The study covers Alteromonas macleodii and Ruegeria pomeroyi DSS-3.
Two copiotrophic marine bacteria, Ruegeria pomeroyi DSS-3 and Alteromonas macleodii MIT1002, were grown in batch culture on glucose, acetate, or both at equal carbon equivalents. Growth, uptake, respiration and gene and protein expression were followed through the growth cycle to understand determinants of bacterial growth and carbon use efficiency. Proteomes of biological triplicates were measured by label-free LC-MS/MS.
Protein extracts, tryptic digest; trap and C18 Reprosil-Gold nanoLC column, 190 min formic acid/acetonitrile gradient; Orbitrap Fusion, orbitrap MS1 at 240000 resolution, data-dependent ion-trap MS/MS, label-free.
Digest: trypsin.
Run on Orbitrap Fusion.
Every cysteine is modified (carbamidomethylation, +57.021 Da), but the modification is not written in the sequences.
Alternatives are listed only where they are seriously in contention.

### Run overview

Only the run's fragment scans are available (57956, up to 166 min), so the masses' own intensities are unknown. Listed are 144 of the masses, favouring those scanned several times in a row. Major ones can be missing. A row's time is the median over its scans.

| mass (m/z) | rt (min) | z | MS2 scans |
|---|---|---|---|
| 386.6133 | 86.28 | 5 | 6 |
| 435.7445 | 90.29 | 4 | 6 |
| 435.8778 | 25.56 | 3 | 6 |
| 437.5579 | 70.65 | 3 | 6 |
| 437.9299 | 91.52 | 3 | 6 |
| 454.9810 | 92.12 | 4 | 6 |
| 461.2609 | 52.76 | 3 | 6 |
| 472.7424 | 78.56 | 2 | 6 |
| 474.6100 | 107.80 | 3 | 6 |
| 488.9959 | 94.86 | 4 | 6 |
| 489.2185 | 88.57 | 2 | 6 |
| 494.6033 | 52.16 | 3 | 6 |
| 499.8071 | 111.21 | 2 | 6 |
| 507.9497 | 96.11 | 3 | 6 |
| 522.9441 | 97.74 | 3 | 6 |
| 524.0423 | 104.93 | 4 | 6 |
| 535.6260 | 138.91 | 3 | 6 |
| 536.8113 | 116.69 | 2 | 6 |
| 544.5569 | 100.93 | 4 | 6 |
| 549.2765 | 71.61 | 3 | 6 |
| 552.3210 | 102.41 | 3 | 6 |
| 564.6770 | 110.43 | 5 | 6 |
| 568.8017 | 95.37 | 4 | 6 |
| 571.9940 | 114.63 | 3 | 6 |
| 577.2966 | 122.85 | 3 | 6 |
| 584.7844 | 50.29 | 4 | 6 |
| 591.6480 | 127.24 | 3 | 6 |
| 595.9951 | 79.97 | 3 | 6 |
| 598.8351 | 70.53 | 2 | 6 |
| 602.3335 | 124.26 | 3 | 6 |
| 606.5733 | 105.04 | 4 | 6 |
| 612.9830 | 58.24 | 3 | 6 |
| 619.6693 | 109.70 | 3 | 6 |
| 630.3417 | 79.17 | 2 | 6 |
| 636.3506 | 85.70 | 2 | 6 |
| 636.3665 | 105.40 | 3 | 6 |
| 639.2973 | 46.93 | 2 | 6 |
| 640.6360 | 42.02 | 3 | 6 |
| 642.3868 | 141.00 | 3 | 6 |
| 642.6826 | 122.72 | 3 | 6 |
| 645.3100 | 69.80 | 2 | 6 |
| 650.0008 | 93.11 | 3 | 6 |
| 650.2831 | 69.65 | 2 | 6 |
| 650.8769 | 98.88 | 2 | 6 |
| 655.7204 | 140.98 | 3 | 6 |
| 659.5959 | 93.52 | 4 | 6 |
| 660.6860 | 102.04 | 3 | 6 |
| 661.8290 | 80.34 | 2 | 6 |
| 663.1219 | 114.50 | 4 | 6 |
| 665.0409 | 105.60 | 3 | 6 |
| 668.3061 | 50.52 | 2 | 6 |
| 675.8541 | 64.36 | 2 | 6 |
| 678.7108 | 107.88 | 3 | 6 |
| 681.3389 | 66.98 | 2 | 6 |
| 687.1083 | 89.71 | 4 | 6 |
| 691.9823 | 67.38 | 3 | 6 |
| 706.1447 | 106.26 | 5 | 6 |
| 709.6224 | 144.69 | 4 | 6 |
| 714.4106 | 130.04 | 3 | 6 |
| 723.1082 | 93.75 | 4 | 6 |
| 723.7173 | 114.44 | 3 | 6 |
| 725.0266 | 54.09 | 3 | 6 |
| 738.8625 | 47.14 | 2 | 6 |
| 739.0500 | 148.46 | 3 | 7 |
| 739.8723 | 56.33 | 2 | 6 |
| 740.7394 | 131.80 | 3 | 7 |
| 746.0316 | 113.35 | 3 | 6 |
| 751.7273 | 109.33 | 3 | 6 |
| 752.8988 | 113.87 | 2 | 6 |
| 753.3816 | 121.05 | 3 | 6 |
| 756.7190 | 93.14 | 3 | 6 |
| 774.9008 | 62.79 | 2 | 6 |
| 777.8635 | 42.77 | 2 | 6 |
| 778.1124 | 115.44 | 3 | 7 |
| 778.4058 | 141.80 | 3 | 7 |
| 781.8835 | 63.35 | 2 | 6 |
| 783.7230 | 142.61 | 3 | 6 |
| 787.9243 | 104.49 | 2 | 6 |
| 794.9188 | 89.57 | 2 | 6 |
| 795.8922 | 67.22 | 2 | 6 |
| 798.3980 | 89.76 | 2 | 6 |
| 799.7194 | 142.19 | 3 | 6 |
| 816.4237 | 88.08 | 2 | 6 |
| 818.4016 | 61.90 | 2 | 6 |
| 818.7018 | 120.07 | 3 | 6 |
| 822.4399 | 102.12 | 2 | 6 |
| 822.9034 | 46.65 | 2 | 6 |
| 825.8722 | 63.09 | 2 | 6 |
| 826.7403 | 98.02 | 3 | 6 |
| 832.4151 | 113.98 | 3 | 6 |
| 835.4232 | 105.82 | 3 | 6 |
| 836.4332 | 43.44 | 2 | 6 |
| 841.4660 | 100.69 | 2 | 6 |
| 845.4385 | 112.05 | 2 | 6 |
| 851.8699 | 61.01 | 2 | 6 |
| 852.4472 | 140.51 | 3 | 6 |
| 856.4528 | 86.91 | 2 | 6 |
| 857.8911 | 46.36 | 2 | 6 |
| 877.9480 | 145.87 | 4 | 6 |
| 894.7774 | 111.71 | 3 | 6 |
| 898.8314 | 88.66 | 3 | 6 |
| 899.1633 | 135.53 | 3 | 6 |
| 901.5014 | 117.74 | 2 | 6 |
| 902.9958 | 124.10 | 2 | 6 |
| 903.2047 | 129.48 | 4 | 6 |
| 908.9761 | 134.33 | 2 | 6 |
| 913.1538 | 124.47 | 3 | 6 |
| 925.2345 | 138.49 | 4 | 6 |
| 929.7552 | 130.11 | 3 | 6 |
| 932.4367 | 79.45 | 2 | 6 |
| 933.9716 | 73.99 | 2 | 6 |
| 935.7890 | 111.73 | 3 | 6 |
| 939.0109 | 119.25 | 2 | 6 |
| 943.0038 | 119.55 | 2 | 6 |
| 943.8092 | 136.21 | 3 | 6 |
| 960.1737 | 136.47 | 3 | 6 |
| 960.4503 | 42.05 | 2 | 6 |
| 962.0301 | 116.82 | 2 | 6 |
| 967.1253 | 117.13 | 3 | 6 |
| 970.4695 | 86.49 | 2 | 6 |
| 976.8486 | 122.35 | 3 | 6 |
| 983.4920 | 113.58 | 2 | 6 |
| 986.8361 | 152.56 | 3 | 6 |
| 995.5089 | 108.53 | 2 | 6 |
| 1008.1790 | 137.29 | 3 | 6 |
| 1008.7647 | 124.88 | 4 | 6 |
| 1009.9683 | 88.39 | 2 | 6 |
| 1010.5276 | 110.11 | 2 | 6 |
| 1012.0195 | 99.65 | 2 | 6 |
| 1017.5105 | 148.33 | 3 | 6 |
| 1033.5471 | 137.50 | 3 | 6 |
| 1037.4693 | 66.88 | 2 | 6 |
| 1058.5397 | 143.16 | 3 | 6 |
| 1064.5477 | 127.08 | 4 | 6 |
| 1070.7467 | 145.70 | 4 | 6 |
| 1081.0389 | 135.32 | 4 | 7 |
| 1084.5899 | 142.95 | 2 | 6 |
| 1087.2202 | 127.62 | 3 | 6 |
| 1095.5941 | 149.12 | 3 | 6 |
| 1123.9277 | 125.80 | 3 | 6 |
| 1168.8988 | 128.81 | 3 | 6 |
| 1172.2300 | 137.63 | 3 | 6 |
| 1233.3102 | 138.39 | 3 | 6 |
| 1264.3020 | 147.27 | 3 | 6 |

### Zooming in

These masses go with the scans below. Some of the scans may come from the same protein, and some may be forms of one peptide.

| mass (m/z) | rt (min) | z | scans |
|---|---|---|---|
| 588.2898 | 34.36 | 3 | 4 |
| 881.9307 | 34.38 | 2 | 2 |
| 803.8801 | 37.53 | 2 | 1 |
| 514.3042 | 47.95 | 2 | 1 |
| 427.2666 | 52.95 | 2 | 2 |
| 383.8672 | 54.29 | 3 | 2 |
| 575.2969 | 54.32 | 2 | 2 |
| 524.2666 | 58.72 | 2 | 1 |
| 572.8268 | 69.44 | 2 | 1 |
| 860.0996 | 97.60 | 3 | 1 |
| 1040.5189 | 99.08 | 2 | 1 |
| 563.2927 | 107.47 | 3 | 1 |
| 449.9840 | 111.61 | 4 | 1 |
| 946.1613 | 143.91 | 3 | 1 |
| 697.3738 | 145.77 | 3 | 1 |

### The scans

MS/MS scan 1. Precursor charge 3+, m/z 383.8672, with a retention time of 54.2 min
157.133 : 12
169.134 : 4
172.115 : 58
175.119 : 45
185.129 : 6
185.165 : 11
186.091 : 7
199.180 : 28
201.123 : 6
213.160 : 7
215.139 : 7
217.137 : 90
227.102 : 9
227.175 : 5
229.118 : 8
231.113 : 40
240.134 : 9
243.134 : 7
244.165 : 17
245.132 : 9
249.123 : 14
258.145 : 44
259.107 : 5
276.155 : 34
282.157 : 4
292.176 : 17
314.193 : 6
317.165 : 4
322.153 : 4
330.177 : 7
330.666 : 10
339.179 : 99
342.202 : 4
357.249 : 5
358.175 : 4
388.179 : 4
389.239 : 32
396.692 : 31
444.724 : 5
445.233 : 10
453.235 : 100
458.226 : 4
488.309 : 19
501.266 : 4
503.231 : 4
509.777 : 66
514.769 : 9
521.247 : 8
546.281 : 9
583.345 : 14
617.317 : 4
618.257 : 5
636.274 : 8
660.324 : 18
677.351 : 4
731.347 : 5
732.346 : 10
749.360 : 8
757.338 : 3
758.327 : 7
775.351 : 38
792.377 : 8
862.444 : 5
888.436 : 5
Candidate: MLIDNTMRR
Match probability: 0.99
Runners-up: none close
From: C4-dicarboxylate transport transcriptional regulatory protein DctD (dctD-1, Q5LS76)
Peak labels: 175.119 is y1 | 282.157 is y4^2 | 677.351 is y5 | 339.179 is y5^2 | 792.377 is y6 | 396.692 is y6^2 | 453.235 is y7^2 | 509.777 is y8^2 | 245.132 is b2 | 314.193 is y2-NH3 | 445.233 is y3-NH3 | 546.281 is y4-NH3 | 660.324 is y5-NH3 | 330.177 is y5-H2O^2 | 330.666 is y5-NH3^2 | 775.351 is y6-NH3 | 388.179 is y6-NH3^2 | 888.436 is y7-NH3 | 444.724 is y7-NH3^2 | 501.266 is y8-NH3^2 | 217.137 is a2 | 199.180 is int LI-CO | 201.123 is int ID-CO | 227.175 is int LI | 229.118 is int ID | 342.202 is int LID

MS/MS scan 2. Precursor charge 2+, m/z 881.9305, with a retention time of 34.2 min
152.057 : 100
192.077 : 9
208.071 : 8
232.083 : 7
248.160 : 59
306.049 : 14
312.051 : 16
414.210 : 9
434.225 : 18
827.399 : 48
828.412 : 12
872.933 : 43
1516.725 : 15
Candidate: RQEAVAGDAAGTTTGETK
Match probability: 0.60
Runners-up: something else [0.40]
From: DNA-binding response regulator ChvI (chvI, Q5LVJ1), if the peptide is right
Peak labels: 248.160 is y2 | 434.225 is y4 | 414.210 is b3 | 827.399 is b8 | 872.933 is prec-H2O^2

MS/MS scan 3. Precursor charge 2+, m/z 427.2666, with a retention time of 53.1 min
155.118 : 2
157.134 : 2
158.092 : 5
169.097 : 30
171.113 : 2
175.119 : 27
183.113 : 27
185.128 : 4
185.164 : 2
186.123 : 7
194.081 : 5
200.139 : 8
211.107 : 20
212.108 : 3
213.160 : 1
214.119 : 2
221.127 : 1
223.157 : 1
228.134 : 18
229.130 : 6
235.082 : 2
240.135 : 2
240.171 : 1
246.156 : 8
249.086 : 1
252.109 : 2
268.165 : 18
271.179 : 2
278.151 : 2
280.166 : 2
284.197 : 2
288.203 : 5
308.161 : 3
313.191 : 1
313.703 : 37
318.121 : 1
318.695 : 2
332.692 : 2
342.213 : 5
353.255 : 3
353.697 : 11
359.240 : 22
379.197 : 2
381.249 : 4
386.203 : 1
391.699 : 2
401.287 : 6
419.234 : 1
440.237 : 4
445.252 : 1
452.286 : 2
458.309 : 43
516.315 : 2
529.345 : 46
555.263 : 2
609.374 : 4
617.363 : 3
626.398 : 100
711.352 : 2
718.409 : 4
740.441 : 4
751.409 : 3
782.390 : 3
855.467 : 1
Candidate: LNPAVIAR
Match probability: 0.99
Runners-up: none close
From: Periplasmic serine protease, DO/DeqQ family (SPO0514, Q5LW29)
Peak labels: 175.119 is y1 | 246.156 is y2 | 359.240 is y3 | 458.309 is y4 | 529.345 is y5 | 626.398 is y6 | 313.703 is y6^2 | 740.441 is y7 | 228.134 is b2 | 158.092 is y1-NH3 | 229.130 is y2-NH3 | 342.213 is y3-NH3 | 609.374 is y6-NH3 | 211.107 is b2-NH3 | 308.161 is b3-NH3 | 379.197 is b4-NH3 | 200.139 is a2 | 157.134 is int IA-CO | 169.097 is int PA | 171.113 is int AV | 185.128 is int IA | 185.164 is int VI-CO | 213.160 is int VI | 268.165 is int PAV | 284.197 is int AVI | 381.249 is int PAVI | 452.286 is int PAVIA
Likely co-fragmented peptide: VKQTFQNHTTDLIR (4+), giving 288.203 is y2 | 401.287 is y3 | 516.315 is y4 | 617.363 is y5 | 718.409 is y6 | 855.467 is y7

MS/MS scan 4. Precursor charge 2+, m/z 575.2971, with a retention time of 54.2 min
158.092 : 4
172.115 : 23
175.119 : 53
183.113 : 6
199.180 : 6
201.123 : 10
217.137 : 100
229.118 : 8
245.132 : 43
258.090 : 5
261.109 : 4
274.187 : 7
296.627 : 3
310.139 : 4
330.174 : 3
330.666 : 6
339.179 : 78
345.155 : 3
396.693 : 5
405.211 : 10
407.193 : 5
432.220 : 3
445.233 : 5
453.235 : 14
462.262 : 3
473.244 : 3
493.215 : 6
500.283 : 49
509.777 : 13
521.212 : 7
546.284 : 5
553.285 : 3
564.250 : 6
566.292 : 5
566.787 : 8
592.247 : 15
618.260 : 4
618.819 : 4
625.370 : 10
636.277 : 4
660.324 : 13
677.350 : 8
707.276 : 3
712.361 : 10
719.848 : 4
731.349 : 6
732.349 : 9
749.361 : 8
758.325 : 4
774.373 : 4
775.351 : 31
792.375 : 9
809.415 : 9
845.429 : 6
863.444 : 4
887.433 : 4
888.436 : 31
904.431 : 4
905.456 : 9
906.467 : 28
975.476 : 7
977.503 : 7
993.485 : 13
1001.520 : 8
The same neutral mass as scan 1, at another charge and at about the same time. Recurring here: that scan's b2, y1, y5, y5^2, y6, y6^2, y7^2 and y8^2.
Candidate: MLIDNTMRR
Match probability: 0.99
Runners-up: none close
From: C4-dicarboxylate transport transcriptional regulatory protein DctD (dctD-1, Q5LS76)
Peak labels: 175.119 is y1 | 462.262 is y3 | 677.350 is y5 | 339.179 is y5^2 | 792.375 is y6 | 396.693 is y6^2 | 905.456 is y7 | 453.235 is y7^2 | 509.777 is y8^2 | 245.132 is b2 | 473.244 is b4 | 975.476 is b8 | 158.092 is y1-NH3 | 445.233 is y3-NH3 | 546.284 is y4-NH3 | 660.324 is y5-NH3 | 330.174 is y5-H2O^2 | 330.666 is y5-NH3^2 | 774.373 is y6-H2O | 775.351 is y6-NH3 | 888.436 is y7-NH3 | 1001.520 is y8-NH3 | 217.137 is a2 | 566.292 is prec-H2O^2 | 566.787 is prec-NH3^2
Likely co-fragmented peptide: IDPDNGHAPPPDPIDR (3+), giving 229.118 is b2 | 500.283 is y4 | 712.361 is y6 | 809.415 is y7 | 906.467 is y8 | 977.503 is y9

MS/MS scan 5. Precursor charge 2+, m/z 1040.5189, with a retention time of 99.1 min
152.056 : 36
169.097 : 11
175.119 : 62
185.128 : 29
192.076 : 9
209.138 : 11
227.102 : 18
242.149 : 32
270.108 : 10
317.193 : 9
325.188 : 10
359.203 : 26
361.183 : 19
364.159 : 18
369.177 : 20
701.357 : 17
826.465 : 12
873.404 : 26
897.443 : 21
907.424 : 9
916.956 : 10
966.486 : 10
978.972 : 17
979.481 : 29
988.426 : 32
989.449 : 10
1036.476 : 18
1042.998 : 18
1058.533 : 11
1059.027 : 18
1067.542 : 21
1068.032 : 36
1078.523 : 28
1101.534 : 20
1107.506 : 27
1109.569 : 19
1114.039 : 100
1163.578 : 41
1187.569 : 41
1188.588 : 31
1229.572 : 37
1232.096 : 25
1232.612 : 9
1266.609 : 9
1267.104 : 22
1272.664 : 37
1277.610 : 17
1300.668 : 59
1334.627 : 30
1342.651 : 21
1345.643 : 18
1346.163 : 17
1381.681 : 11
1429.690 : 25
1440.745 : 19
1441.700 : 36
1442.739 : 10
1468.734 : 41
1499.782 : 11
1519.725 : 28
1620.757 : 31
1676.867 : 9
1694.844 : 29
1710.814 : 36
Candidate: AGLQPGDVLGAIN(+0.98)GDQVDSPR
Match probability: 0.99
Runners-up: none close
From: Periplasmic serine protease, DO/DeqQ family (SPO0514, Q5LW29)
Peak labels: 175.119 is y1 | 359.203 is y3 | 701.357 is y6 | 873.404 is y8 | 988.426 is y9 | 1229.572 is y12 | 1342.651 is y13 | 1710.814 is y17 | 242.149 is b3 | 270.108 is int PGD | 369.177 is int PGDV

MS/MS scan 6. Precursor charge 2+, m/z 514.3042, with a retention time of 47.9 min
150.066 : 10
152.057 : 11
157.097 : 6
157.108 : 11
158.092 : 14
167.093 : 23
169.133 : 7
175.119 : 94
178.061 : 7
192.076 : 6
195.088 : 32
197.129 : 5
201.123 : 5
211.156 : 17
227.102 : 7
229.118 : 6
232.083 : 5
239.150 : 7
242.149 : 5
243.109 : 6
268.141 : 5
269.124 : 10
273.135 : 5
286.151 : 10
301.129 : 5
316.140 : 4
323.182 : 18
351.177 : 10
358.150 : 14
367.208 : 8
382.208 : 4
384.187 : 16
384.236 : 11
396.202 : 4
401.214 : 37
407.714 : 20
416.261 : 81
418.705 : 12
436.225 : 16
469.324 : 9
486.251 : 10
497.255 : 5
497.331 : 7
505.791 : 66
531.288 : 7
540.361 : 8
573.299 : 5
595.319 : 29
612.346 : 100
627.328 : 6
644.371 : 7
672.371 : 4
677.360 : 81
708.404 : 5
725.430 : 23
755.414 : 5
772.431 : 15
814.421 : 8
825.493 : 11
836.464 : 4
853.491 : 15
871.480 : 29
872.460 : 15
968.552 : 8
Candidate: RVQIDLQR
Match probability: 0.99
Runners-up: none close
From: Periplasmic serine protease, DO/DeqQ family (SPO0514, Q5LW29)
Peak labels: 175.119 is y1 | 416.261 is y3 | 531.288 is y4 | 644.371 is y5 | 772.431 is y6 | 384.236 is b3 | 612.346 is b5 | 725.430 is b6 | 853.491 is b7 | 157.108 is y1-H2O | 158.092 is y1-NH3 | 286.151 is y2-NH3 | 239.150 is b2-NH3 | 367.208 is b3-NH3 | 595.319 is b5-NH3 | 708.404 is b6-NH3 | 836.464 is b7-NH3 | 825.493 is a7 | 505.791 is prec-NH3^2 | 201.123 is int ID-CO | 229.118 is int ID | 242.149 is int QI
Likely co-fragmented peptide: GVGHYLPER (2+), giving 157.097 is b2 | 351.177 is b4 | 401.214 is y3 | 627.328 is b6 | 677.360 is y5 | 814.421 is y6

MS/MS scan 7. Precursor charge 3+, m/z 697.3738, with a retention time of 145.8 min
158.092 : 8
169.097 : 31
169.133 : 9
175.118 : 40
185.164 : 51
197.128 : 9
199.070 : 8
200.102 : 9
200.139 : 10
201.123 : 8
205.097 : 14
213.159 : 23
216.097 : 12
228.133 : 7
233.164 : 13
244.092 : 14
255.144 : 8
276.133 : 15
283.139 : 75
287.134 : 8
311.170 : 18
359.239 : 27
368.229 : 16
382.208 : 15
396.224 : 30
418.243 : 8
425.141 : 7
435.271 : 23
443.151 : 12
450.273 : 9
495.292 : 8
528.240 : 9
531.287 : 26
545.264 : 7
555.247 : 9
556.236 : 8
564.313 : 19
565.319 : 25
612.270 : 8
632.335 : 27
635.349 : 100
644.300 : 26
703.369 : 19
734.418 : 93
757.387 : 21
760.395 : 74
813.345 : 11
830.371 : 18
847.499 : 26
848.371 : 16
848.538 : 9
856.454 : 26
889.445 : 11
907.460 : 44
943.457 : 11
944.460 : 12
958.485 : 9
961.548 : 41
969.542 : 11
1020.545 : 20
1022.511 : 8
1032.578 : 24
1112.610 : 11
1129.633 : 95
Candidate: SGGSNGIGFAIPANLVAEFLR
Match probability: 0.90
Runners-up: none close
From: Periplasmic serine protease, DO/DeqQ family (SPO0514, Q5LW29)
Peak labels: 175.118 is y1 | 435.271 is y3 | 564.313 is y4 | 635.349 is y5 | 734.418 is y6 | 847.499 is y7 | 961.548 is y8 | 1032.578 is y9 | 1129.633 is y10 | 565.319 is y10^2 | 158.092 is y1-NH3 | 418.243 is y3-NH3 | 1112.610 is y10-NH3 | 443.151 is b6-NH3 | 555.247 is b7-H2O | 556.236 is b7-NH3 | 612.270 is b8-H2O | 830.371 is b10-H2O | 943.457 is b11-H2O | 169.097 is int PA | 200.139 is int NL-CO | 205.097 is int GF | 228.133 is int NL | 276.133 is int GFA | 283.139 is int PAN | 396.224 is int IPAN | 495.292 is int PANLV | 944.460 is b11-H2O M+1
Likely co-fragmented peptide: VIPVNAFDLVLFGATGDLAR (3+), giving 213.159 is b2 | 359.239 is y3 | 531.287 is y5 | 632.335 is y6 | 703.369 is y7 | 760.395 is y8 | 856.454 is b8 | 907.460 is y9 | 969.542 is b9 | 1020.545 is y10

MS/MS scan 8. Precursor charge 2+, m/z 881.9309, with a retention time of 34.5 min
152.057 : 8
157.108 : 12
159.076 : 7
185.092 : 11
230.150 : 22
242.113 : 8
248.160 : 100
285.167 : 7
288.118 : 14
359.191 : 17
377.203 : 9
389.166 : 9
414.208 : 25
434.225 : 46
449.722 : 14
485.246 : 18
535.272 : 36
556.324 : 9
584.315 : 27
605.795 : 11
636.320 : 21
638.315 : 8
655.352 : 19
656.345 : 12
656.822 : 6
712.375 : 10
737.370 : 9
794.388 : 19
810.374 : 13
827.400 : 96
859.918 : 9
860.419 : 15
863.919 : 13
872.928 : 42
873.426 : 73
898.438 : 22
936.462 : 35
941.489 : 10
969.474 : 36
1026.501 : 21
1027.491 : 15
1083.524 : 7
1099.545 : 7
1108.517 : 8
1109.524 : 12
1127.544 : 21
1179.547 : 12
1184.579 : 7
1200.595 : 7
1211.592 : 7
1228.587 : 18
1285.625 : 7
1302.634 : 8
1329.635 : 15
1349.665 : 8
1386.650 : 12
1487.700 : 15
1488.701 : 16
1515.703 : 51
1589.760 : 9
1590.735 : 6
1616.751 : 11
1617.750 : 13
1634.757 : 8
Candidate: RQEAVAGDAAGTTTGETK
Match probability: 0.99
Runners-up: none close
From: DNA-binding response regulator ChvI (chvI, Q5LVJ1)
Peak labels: 248.160 is y2 | 377.203 is y3 | 434.225 is y4 | 535.272 is y5 | 636.320 is y6 | 737.370 is y7 | 794.388 is y8 | 936.462 is y10 | 1108.517 is y12 | 1179.547 is y13 | 1349.665 is y15 | 285.167 is b2 | 414.208 is b3 | 485.246 is b4 | 584.315 is b5 | 655.352 is b6 | 712.375 is b7 | 827.400 is b8 | 898.438 is b9 | 449.722 is b9^2 | 969.474 is b10 | 1026.501 is b11 | 1127.544 is b12 | 1228.587 is b13 | 1329.635 is b14 | 1386.650 is b15 | 1515.703 is b16 | 1616.751 is b17 | 230.150 is y2-H2O | 359.191 is y3-H2O | 810.374 is b8-NH3 | 1109.524 is b12-H2O | 605.795 is b13-H2O^2 | 556.324 is a5 | 1099.545 is a12 | 1200.595 is a13 | 1487.700 is a16 | 872.928 is prec-H2O^2 | 873.426 is prec-NH3^2 | 159.076 is int GT | 288.118 is int TGE | 389.166 is int TTGE | 1488.701 is a16 M+1 | 1617.750 is b17 M+1

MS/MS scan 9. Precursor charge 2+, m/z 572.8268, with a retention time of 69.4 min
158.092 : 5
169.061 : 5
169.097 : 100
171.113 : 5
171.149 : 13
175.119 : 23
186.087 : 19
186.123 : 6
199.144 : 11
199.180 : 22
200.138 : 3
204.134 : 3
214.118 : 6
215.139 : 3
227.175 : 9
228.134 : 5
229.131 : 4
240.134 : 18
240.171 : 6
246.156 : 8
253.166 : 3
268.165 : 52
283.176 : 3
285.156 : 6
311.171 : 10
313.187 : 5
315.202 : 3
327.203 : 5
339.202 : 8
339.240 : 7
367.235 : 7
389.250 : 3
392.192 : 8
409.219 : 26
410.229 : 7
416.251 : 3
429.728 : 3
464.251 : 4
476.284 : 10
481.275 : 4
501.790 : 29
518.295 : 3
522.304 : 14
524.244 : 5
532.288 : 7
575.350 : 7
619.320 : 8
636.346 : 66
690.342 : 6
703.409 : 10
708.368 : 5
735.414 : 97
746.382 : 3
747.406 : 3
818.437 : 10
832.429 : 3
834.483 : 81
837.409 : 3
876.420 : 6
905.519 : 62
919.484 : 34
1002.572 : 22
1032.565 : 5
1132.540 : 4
Candidate: AAPAVVNIYAR
Match probability: 0.99
Runners-up: none close
From: Periplasmic serine protease, DO/DeqQ family (SPO0514, Q5LW29)
Peak labels: 175.119 is y1 | 246.156 is y2 | 409.219 is y3 | 522.304 is y4 | 636.346 is y5 | 735.414 is y6 | 834.483 is y7 | 905.519 is y8 | 1002.572 is y9 | 501.790 is y9^2 | 240.134 is b3 | 311.171 is b4 | 158.092 is y1-NH3 | 229.131 is y2-NH3 | 392.192 is y3-NH3 | 619.320 is y5-NH3 | 283.176 is a4 | 169.097 is int AP | 171.113 is int AV | 171.149 is int VV-CO | 186.123 is int VN-CO | 199.144 is int VV | 200.138 is int NI-CO | 214.118 is int VN | 228.134 is int NI | 268.165 is int PAV | 313.187 is int VVN | 327.203 is int VNI | 339.202 is int APAV | 367.235 is int PAVV | 481.275 is int PAVVN
Likely co-fragmented peptide: ILTDQVSLTR (2+), giving 227.175 is b2 | 389.250 is y3 | 476.284 is y4 | 575.350 is y5 | 703.409 is y6 | 818.437 is y7 | 919.484 is y8 | 1032.565 is y9

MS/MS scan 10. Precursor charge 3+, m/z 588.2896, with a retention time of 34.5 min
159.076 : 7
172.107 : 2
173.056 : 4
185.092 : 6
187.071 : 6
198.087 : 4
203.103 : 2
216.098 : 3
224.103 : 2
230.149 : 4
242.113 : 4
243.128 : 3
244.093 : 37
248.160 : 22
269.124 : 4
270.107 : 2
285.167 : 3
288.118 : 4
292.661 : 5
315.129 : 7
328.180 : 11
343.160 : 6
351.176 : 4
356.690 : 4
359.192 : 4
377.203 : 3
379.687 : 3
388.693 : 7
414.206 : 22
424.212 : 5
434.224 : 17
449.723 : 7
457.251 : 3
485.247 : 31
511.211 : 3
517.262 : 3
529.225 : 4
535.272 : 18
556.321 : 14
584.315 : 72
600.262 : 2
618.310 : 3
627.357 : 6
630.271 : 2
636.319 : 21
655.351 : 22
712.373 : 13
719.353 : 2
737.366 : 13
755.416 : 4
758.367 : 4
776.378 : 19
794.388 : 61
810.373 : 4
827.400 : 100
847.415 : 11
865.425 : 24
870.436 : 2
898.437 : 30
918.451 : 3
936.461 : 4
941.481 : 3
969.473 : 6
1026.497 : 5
The same neutral mass as scan 8, in a different charge state and at about the same time. Shared peaks include that scan's y2, y3, y4, y5, y6, y7, y8 and y10.
Candidate: RQEAVAGDAAGTTTGETK
Match probability: 0.99
Runners-up: none close
From: DNA-binding response regulator ChvI (chvI, Q5LVJ1)
Peak labels: 248.160 is y2 | 377.203 is y3 | 434.224 is y4 | 535.272 is y5 | 636.319 is y6 | 737.366 is y7 | 794.388 is y8 | 865.425 is y9 | 936.461 is y10 | 285.167 is b2 | 414.206 is b3 | 485.247 is b4 | 243.128 is b4^2 | 584.315 is b5 | 292.661 is b5^2 | 655.351 is b6 | 328.180 is b6^2 | 712.373 is b7 | 356.690 is b7^2 | 827.400 is b8 | 898.437 is b9 | 449.723 is b9^2 | 969.473 is b10 | 1026.497 is b11 | 230.149 is y2-H2O | 359.192 is y3-H2O | 517.262 is y5-H2O | 618.310 is y6-H2O | 719.353 is y7-H2O | 776.378 is y8-H2O | 388.693 is y8-H2O^2 | 847.415 is y9-H2O | 424.212 is y9-H2O^2 | 918.451 is y10-H2O | 810.373 is b8-NH3 | 457.251 is a4 | 556.321 is a5 | 627.357 is a6 | 870.436 is a9 | 941.481 is a10 | 159.076 is int GT | 173.056 is int GD | 185.092 is int TT-H2O | 187.071 is int DA | 203.103 is int TT | 244.093 is int AGD | 270.107 is int TGE-H2O | 288.118 is int TGE | 315.129 is int AGDA | 343.160 is int VAGD

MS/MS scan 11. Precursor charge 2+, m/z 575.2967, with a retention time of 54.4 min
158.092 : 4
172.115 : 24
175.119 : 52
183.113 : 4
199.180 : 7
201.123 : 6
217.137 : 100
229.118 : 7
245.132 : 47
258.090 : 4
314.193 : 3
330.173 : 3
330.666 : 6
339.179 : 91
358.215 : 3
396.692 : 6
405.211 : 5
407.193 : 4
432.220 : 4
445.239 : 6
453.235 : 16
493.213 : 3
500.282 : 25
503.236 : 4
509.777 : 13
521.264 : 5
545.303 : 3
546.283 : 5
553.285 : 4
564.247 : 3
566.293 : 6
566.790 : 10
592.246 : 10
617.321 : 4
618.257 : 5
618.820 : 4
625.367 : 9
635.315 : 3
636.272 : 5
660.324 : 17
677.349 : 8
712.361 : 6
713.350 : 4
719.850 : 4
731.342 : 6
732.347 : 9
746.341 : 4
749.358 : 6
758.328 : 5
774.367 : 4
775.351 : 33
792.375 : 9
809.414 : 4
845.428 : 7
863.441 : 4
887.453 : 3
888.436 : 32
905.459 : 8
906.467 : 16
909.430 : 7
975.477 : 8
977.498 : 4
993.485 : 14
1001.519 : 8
The same precursor as scan 4 and at about the same time. Recurring here: that scan's y1, y5, y5^2, y6, y6^2, y7, y7^2 and y8^2.
Candidate: MLIDNTMRR
Match probability: 0.99
Runners-up: none close
From: C4-dicarboxylate transport transcriptional regulatory protein DctD (dctD-1, Q5LS76)
Peak labels: 175.119 is y1 | 677.349 is y5 | 339.179 is y5^2 | 792.375 is y6 | 396.692 is y6^2 | 905.459 is y7 | 453.235 is y7^2 | 509.777 is y8^2 | 245.132 is b2 | 358.215 is b3 | 975.477 is b8 | 158.092 is y1-NH3 | 314.193 is y2-NH3 | 545.303 is y4-H2O | 546.283 is y4-NH3 | 660.324 is y5-NH3 | 330.173 is y5-H2O^2 | 330.666 is y5-NH3^2 | 774.367 is y6-H2O | 775.351 is y6-NH3 | 887.453 is y7-H2O | 888.436 is y7-NH3 | 1001.519 is y8-NH3 | 217.137 is a2 | 566.293 is prec-H2O^2 | 503.236 is int NTMR
Likely co-fragmented peptide: IDPDNGHAPPPDPIDR (3+), giving 229.118 is b2 | 500.282 is y4 | 712.361 is y6 | 809.414 is y7 | 906.467 is y8 | 977.498 is y9

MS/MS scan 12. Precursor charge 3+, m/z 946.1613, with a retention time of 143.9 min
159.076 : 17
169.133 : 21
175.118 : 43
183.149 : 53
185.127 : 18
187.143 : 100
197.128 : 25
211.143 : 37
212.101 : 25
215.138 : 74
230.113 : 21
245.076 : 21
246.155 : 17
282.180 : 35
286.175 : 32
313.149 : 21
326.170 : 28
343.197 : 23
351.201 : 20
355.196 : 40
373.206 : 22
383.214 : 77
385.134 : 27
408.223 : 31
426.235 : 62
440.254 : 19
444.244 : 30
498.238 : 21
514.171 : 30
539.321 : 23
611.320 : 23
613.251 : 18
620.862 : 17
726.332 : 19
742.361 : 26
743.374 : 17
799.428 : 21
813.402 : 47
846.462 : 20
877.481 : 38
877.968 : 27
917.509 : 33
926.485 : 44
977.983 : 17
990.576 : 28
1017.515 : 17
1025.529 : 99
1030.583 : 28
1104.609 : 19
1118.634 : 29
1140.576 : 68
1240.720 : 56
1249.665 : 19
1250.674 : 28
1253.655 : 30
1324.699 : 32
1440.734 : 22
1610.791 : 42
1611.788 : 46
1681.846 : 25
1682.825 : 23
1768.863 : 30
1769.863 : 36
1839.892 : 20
Candidate: not identified
Several fragments fit a peptide of similar m/z: TIASAITGAPIASAGNDALDVLAMLDHAR (3+), giving 175.118 is y1 | 215.138 is b2 | 246.155 is y2 | 286.175 is b3 | 373.206 is b4 | 383.214 is y3 | 444.244 is b5 | 813.402 is y7 | 926.485 is y8 | 1140.576 is y10 | 1324.699 is y12 | 1610.791 is y15 | 1768.863 is y17 | 1839.892 is y18

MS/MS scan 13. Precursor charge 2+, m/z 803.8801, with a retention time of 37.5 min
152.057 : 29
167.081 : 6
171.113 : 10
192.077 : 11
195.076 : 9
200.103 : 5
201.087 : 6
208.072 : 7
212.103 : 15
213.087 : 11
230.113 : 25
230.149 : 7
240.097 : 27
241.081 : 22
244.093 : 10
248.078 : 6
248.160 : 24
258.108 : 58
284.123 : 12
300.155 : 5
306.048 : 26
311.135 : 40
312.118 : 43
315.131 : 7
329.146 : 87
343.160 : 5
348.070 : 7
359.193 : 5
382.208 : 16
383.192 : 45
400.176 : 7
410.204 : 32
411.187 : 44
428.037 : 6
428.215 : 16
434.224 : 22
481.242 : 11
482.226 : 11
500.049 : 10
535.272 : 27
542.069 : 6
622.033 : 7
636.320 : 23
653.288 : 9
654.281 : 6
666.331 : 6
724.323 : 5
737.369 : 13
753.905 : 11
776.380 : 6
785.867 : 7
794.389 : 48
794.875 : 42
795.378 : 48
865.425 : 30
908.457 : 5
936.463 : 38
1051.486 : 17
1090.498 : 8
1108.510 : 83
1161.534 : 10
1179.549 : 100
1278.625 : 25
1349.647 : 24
Compared with scan 10, the neutral mass is about 156.10 Da lighter. The peaks in common include that scan's y2, y4, y5, y6, y7, y8, y9 and y10. Shifted by that mass: that scan's b3 to 258.108 (b2 here), b4 to 329.146 (b3 here), b5 to 428.215 (b4 here).
Candidate: QEAVAGDAAGTTTGETK
Match probability: 0.99
Runners-up: none close
From: DNA-binding response regulator ChvI (chvI, Q5LVJ1)
Peak labels: 248.160 is y2 | 434.224 is y4 | 535.272 is y5 | 636.320 is y6 | 737.369 is y7 | 794.389 is y8 | 865.425 is y9 | 936.463 is y10 | 1051.486 is y11 | 1108.510 is y12 | 1179.549 is y13 | 1278.625 is y14 | 1349.647 is y15 | 258.108 is b2 | 329.146 is b3 | 428.215 is b4 | 230.149 is y2-H2O | 359.193 is y3-H2O | 776.380 is y8-H2O | 1090.498 is y12-H2O | 1161.534 is y13-H2O | 666.331 is y15-H2O^2 | 240.097 is b2-H2O | 241.081 is b2-NH3 | 311.135 is b3-H2O | 312.118 is b3-NH3 | 410.204 is b4-H2O | 411.187 is b4-NH3 | 481.242 is b5-H2O | 482.226 is b5-NH3 | 653.288 is b7-H2O | 724.323 is b8-H2O | 230.113 is a2 | 794.875 is prec-H2O^2 | 171.113 is int AV | 200.103 is int AAG | 201.087 is int EA | 244.093 is int AGD | 300.155 is int EAV | 315.131 is int AGDA | 343.160 is int VAGD | 795.378 is prec-H2O^2 M+1

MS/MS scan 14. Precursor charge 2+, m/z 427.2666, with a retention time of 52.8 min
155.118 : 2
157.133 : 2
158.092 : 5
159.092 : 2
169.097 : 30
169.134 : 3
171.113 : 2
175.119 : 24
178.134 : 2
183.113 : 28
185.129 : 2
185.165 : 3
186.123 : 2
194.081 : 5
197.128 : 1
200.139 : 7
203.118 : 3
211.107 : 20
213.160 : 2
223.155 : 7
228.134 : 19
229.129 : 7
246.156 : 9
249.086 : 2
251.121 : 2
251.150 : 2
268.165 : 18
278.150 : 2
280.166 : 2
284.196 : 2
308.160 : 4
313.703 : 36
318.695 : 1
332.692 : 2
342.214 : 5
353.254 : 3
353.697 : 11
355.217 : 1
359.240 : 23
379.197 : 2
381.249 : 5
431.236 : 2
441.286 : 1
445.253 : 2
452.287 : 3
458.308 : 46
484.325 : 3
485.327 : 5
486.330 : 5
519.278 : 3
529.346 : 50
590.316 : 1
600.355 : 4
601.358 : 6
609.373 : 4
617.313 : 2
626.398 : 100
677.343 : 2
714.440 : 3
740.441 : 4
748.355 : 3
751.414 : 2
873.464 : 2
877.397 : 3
Same precursor as scan 3 and at about the same time. The peaks in common include that scan's y1, y2, y3, y4, y5, y6, y6^2 and y7.
Candidate: LNPAVIAR
Match probability: 0.99
Runners-up: none close
From: Periplasmic serine protease, DO/DeqQ family (SPO0514, Q5LW29)
Peak labels: 175.119 is y1 | 246.156 is y2 | 359.240 is y3 | 458.308 is y4 | 529.346 is y5 | 626.398 is y6 | 313.703 is y6^2 | 740.441 is y7 | 228.134 is b2 | 158.092 is y1-NH3 | 229.129 is y2-NH3 | 342.214 is y3-NH3 | 441.286 is y4-NH3 | 609.373 is y6-NH3 | 211.107 is b2-NH3 | 308.160 is b3-NH3 | 379.197 is b4-NH3 | 200.139 is a2 | 157.133 is int IA-CO | 169.097 is int PA | 171.113 is int AV | 185.129 is int IA | 185.165 is int VI-CO | 213.160 is int VI | 268.165 is int PAV | 284.196 is int AVI | 381.249 is int PAVI | 452.287 is int PAVIA
Likely co-fragmented peptide: FMKPVSAGDSIK (3+), giving 519.278 is y5 | 590.316 is y6 | 677.343 is y7 | 873.464 is y9

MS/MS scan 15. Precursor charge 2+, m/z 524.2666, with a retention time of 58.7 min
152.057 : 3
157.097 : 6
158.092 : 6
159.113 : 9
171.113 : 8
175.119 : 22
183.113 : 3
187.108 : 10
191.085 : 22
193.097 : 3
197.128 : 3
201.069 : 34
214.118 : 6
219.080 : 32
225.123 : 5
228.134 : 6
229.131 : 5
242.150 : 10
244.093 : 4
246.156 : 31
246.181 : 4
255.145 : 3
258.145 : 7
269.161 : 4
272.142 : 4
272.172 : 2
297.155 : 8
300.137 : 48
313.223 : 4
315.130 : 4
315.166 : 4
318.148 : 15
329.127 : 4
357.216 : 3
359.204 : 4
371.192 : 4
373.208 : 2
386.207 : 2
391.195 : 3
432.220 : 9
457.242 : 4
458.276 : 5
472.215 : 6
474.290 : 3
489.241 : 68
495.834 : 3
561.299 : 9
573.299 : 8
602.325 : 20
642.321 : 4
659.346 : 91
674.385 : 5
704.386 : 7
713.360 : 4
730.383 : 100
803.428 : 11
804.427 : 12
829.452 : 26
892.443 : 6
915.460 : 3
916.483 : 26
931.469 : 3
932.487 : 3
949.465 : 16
Candidate: MSVAGIGGEAR
Match probability: 0.99
Runners-up: none close
From: Periplasmic serine protease, DO/DeqQ family (SPO0514, Q5LW29)
Peak labels: 175.119 is y1 | 246.156 is y2 | 432.220 is y4 | 489.241 is y5 | 602.325 is y6 | 659.346 is y7 | 730.383 is y8 | 829.452 is y9 | 916.483 is y10 | 219.080 is b2 | 318.148 is b3 | 158.092 is y1-NH3 | 229.131 is y2-NH3 | 472.215 is y5-NH3 | 642.321 is y7-NH3 | 713.360 is y8-NH3 | 201.069 is b2-H2O | 300.137 is b3-H2O | 191.085 is a2 | 159.113 is int SV-CO | 171.113 is int VA | 187.108 is int SV | 228.134 is int VAG | 242.150 is int AGI | 244.093 is int GGE | 258.145 is int SVA | 315.130 is int GGEA | 315.166 is int SVAG

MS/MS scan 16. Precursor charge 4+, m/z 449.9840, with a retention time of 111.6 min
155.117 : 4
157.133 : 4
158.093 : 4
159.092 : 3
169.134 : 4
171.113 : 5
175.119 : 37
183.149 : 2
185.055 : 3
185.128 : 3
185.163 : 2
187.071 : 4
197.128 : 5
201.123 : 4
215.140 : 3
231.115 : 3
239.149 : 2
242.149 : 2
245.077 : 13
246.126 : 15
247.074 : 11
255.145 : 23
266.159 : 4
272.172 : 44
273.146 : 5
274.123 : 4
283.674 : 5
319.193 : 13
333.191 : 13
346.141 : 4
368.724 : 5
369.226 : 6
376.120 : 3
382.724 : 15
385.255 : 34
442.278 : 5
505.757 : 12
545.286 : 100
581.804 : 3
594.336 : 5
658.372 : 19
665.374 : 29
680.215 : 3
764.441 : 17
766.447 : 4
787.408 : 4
Candidate: HKGSIAAVMDELCLPR
Match probability: 0.99
Runners-up: none close
From: C4-dicarboxylate transport transcriptional regulatory protein DctD (dctD-1, Q5LS76)
Peak labels: 175.119 is y1 | 272.172 is y2 | 385.255 is y3 | 545.286 is y4 | 273.146 is y4^2 | 658.372 is y5 | 787.408 is y6 | 266.159 is b2 | 594.336 is b6 | 665.374 is b7 | 333.191 is b7^2 | 764.441 is b8 | 382.724 is b8^2 | 505.757 is b10^2 | 158.093 is y1-NH3 | 255.145 is y2-NH3 | 157.133 is int IA-CO | 171.113 is int AV | 185.128 is int IA | 201.123 is int SI | 231.115 is int VM | 242.149 is int AAV | 245.077 is int DE | 246.126 is int LC-CO | 247.074 is int MD | 274.123 is int LC | 346.141 is int VMD | 376.120 is int MDE

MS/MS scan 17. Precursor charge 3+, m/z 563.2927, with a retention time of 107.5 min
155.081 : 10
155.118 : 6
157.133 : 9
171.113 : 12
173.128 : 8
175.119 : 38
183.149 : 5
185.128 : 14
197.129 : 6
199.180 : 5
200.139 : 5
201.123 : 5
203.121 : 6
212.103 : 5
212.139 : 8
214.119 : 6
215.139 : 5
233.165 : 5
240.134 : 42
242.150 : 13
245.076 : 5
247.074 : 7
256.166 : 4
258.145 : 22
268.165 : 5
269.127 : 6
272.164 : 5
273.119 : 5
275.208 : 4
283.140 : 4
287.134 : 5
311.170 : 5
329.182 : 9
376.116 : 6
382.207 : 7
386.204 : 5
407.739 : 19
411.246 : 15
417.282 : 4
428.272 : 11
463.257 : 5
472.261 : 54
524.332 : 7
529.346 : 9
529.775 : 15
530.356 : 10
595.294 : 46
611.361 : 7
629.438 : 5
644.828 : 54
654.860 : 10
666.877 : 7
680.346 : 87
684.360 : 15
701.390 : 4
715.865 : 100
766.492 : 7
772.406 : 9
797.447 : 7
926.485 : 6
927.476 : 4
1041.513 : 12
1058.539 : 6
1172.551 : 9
Candidate: GSIAAVMDELCLPRR
Match probability: 0.99
Runners-up: none close
From: C4-dicarboxylate transport transcriptional regulatory protein DctD (dctD-1, Q5LS76)
Peak labels: 175.119 is y1 | 428.272 is y3 | 701.390 is y5 | 407.739 is y6^2 | 472.261 is y7^2 | 1058.539 is y8 | 529.775 is y8^2 | 595.294 is y9^2 | 644.828 is y10^2 | 680.346 is y11^2 | 715.865 is y12^2 | 772.406 is y13^2 | 258.145 is b3 | 329.182 is b4 | 411.246 is y3-NH3 | 524.332 is y4-NH3 | 684.360 is y5-NH3 | 797.447 is y6-NH3 | 926.485 is y7-NH3 | 463.257 is y7-H2O^2 | 1041.513 is y8-NH3 | 1172.551 is y9-NH3 | 240.134 is b3-H2O | 311.170 is b4-H2O | 382.207 is b5-H2O | 157.133 is int IA-CO | 171.113 is int AV | 173.128 is int SI-CO | 185.128 is int IA | 201.123 is int SI | 242.150 is int AAV | 245.076 is int DE | 247.074 is int MD | 256.166 is int IAA | 376.116 is int MDE

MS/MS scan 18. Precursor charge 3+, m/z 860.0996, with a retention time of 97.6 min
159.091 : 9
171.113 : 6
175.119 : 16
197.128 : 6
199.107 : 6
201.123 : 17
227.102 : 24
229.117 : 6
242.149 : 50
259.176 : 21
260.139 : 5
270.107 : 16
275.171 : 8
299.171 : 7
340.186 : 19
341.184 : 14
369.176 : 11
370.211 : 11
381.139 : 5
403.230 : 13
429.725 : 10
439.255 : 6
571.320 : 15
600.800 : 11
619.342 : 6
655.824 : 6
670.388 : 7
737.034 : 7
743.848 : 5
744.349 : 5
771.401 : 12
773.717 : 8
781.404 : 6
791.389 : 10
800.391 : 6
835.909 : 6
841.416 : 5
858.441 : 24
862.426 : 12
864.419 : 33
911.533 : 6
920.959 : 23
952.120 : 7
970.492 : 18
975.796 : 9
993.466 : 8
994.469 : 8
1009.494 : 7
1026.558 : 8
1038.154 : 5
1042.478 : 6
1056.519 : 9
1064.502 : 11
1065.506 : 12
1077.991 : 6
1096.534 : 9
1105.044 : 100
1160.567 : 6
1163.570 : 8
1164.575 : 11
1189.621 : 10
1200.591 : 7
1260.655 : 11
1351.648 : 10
Candidate: AGLQPGDVLGAINGDQVDSPRDVER
Match probability: 0.99
Runners-up: none close
From: Periplasmic serine protease, DO/DeqQ family (SPO0514, Q5LW29)
Peak labels: 175.119 is y1 | 403.230 is y3 | 858.441 is y7 | 429.725 is y7^2 | 1200.591 is y10 | 600.800 is y10^2 | 743.848 is y13^2 | 800.391 is y14^2 | 835.909 is y15^2 | 864.419 is y16^2 | 920.959 is y17^2 | 970.492 is y18^2 | 1056.519 is y20^2 | 1105.044 is y21^2 | 242.149 is b3 | 370.211 is b4 | 841.416 is y7-NH3 | 791.389 is y14-H2O^2 | 1096.534 is y21-NH3^2 | 1160.567 is y22-NH3^2 | 1189.621 is b13-NH3 | 171.113 is int GL | 201.123 is int VE-CO | 229.117 is int VE | 270.107 is int PGD | 299.171 is int GLQ | 369.176 is int PGDV | 744.349 is y13^2 M+1
Likely co-fragmented peptide: TGPGFAYDQIVPAVER (2+), giving 571.320 is y5 | 670.388 is y6 | 911.533 is y8 | 1026.558 is y9 | 1260.655 is y11

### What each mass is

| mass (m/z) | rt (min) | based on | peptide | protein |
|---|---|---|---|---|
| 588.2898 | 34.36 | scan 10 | RQEAVAGDAAGTTTGETK | chvI |
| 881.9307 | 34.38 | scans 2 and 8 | RQEAVAGDAAGTTTGETK | chvI |
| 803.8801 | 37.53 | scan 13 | QEAVAGDAAGTTTGETK | chvI |
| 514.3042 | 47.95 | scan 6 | RVQIDLQR | Periplasmic serine protease, DO/DeqQ family (Q5LW29) |
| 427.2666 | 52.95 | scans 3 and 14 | LNPAVIAR | Periplasmic serine protease, DO/DeqQ family (Q5LW29) |
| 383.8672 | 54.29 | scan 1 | MLIDNTMRR | dctD-1 |
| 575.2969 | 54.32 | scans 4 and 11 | MLIDNTMRR | dctD-1 |
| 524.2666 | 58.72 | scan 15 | MSVAGIGGEAR | Periplasmic serine protease, DO/DeqQ family (Q5LW29) |
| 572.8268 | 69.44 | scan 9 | AAPAVVNIYAR | Periplasmic serine protease, DO/DeqQ family (Q5LW29) |
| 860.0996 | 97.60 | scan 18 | AGLQPGDVLGAINGDQVDSPRDVER | Periplasmic serine protease, DO/DeqQ family (Q5LW29) |
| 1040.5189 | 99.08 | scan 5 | AGLQPGDVLGAIN(+0.98)GDQVDSPR | Periplasmic serine protease, DO/DeqQ family (Q5LW29) |
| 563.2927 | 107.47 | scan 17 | GSIAAVMDELCLPRR | dctD-1 |
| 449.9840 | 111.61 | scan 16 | HKGSIAAVMDELCLPR | dctD-1 |
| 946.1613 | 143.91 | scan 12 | not assigned | - |
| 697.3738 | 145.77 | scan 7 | SGGSNGIGFAIPANLVAEFLR | Periplasmic serine protease, DO/DeqQ family (Q5LW29) |

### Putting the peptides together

- Scans 1, 4, 11, 16 and 17: 3 peptides of C4-dicarboxylate transport transcriptional regulatory protein DctD (dctD-1, Q5LS76). These scans cover residues 402-427 of its 444 residues.
- Scans 3, 5, 6, 7, 9, 14, 15 and 18: 7 peptides of Periplasmic serine protease, DO/DeqQ family (SPO0514, Q5LW29). These scans cover residues 41-51, 230-250, 327-337, 381-388, 410-434 and 442-449 of its 460 residues.
- Scans 8, 10 and 13: 2 peptides of DNA-binding response regulator ChvI (chvI, Q5LVJ1). These scans cover residues 118-135 of its 234 residues. Scan 2 may belong here too.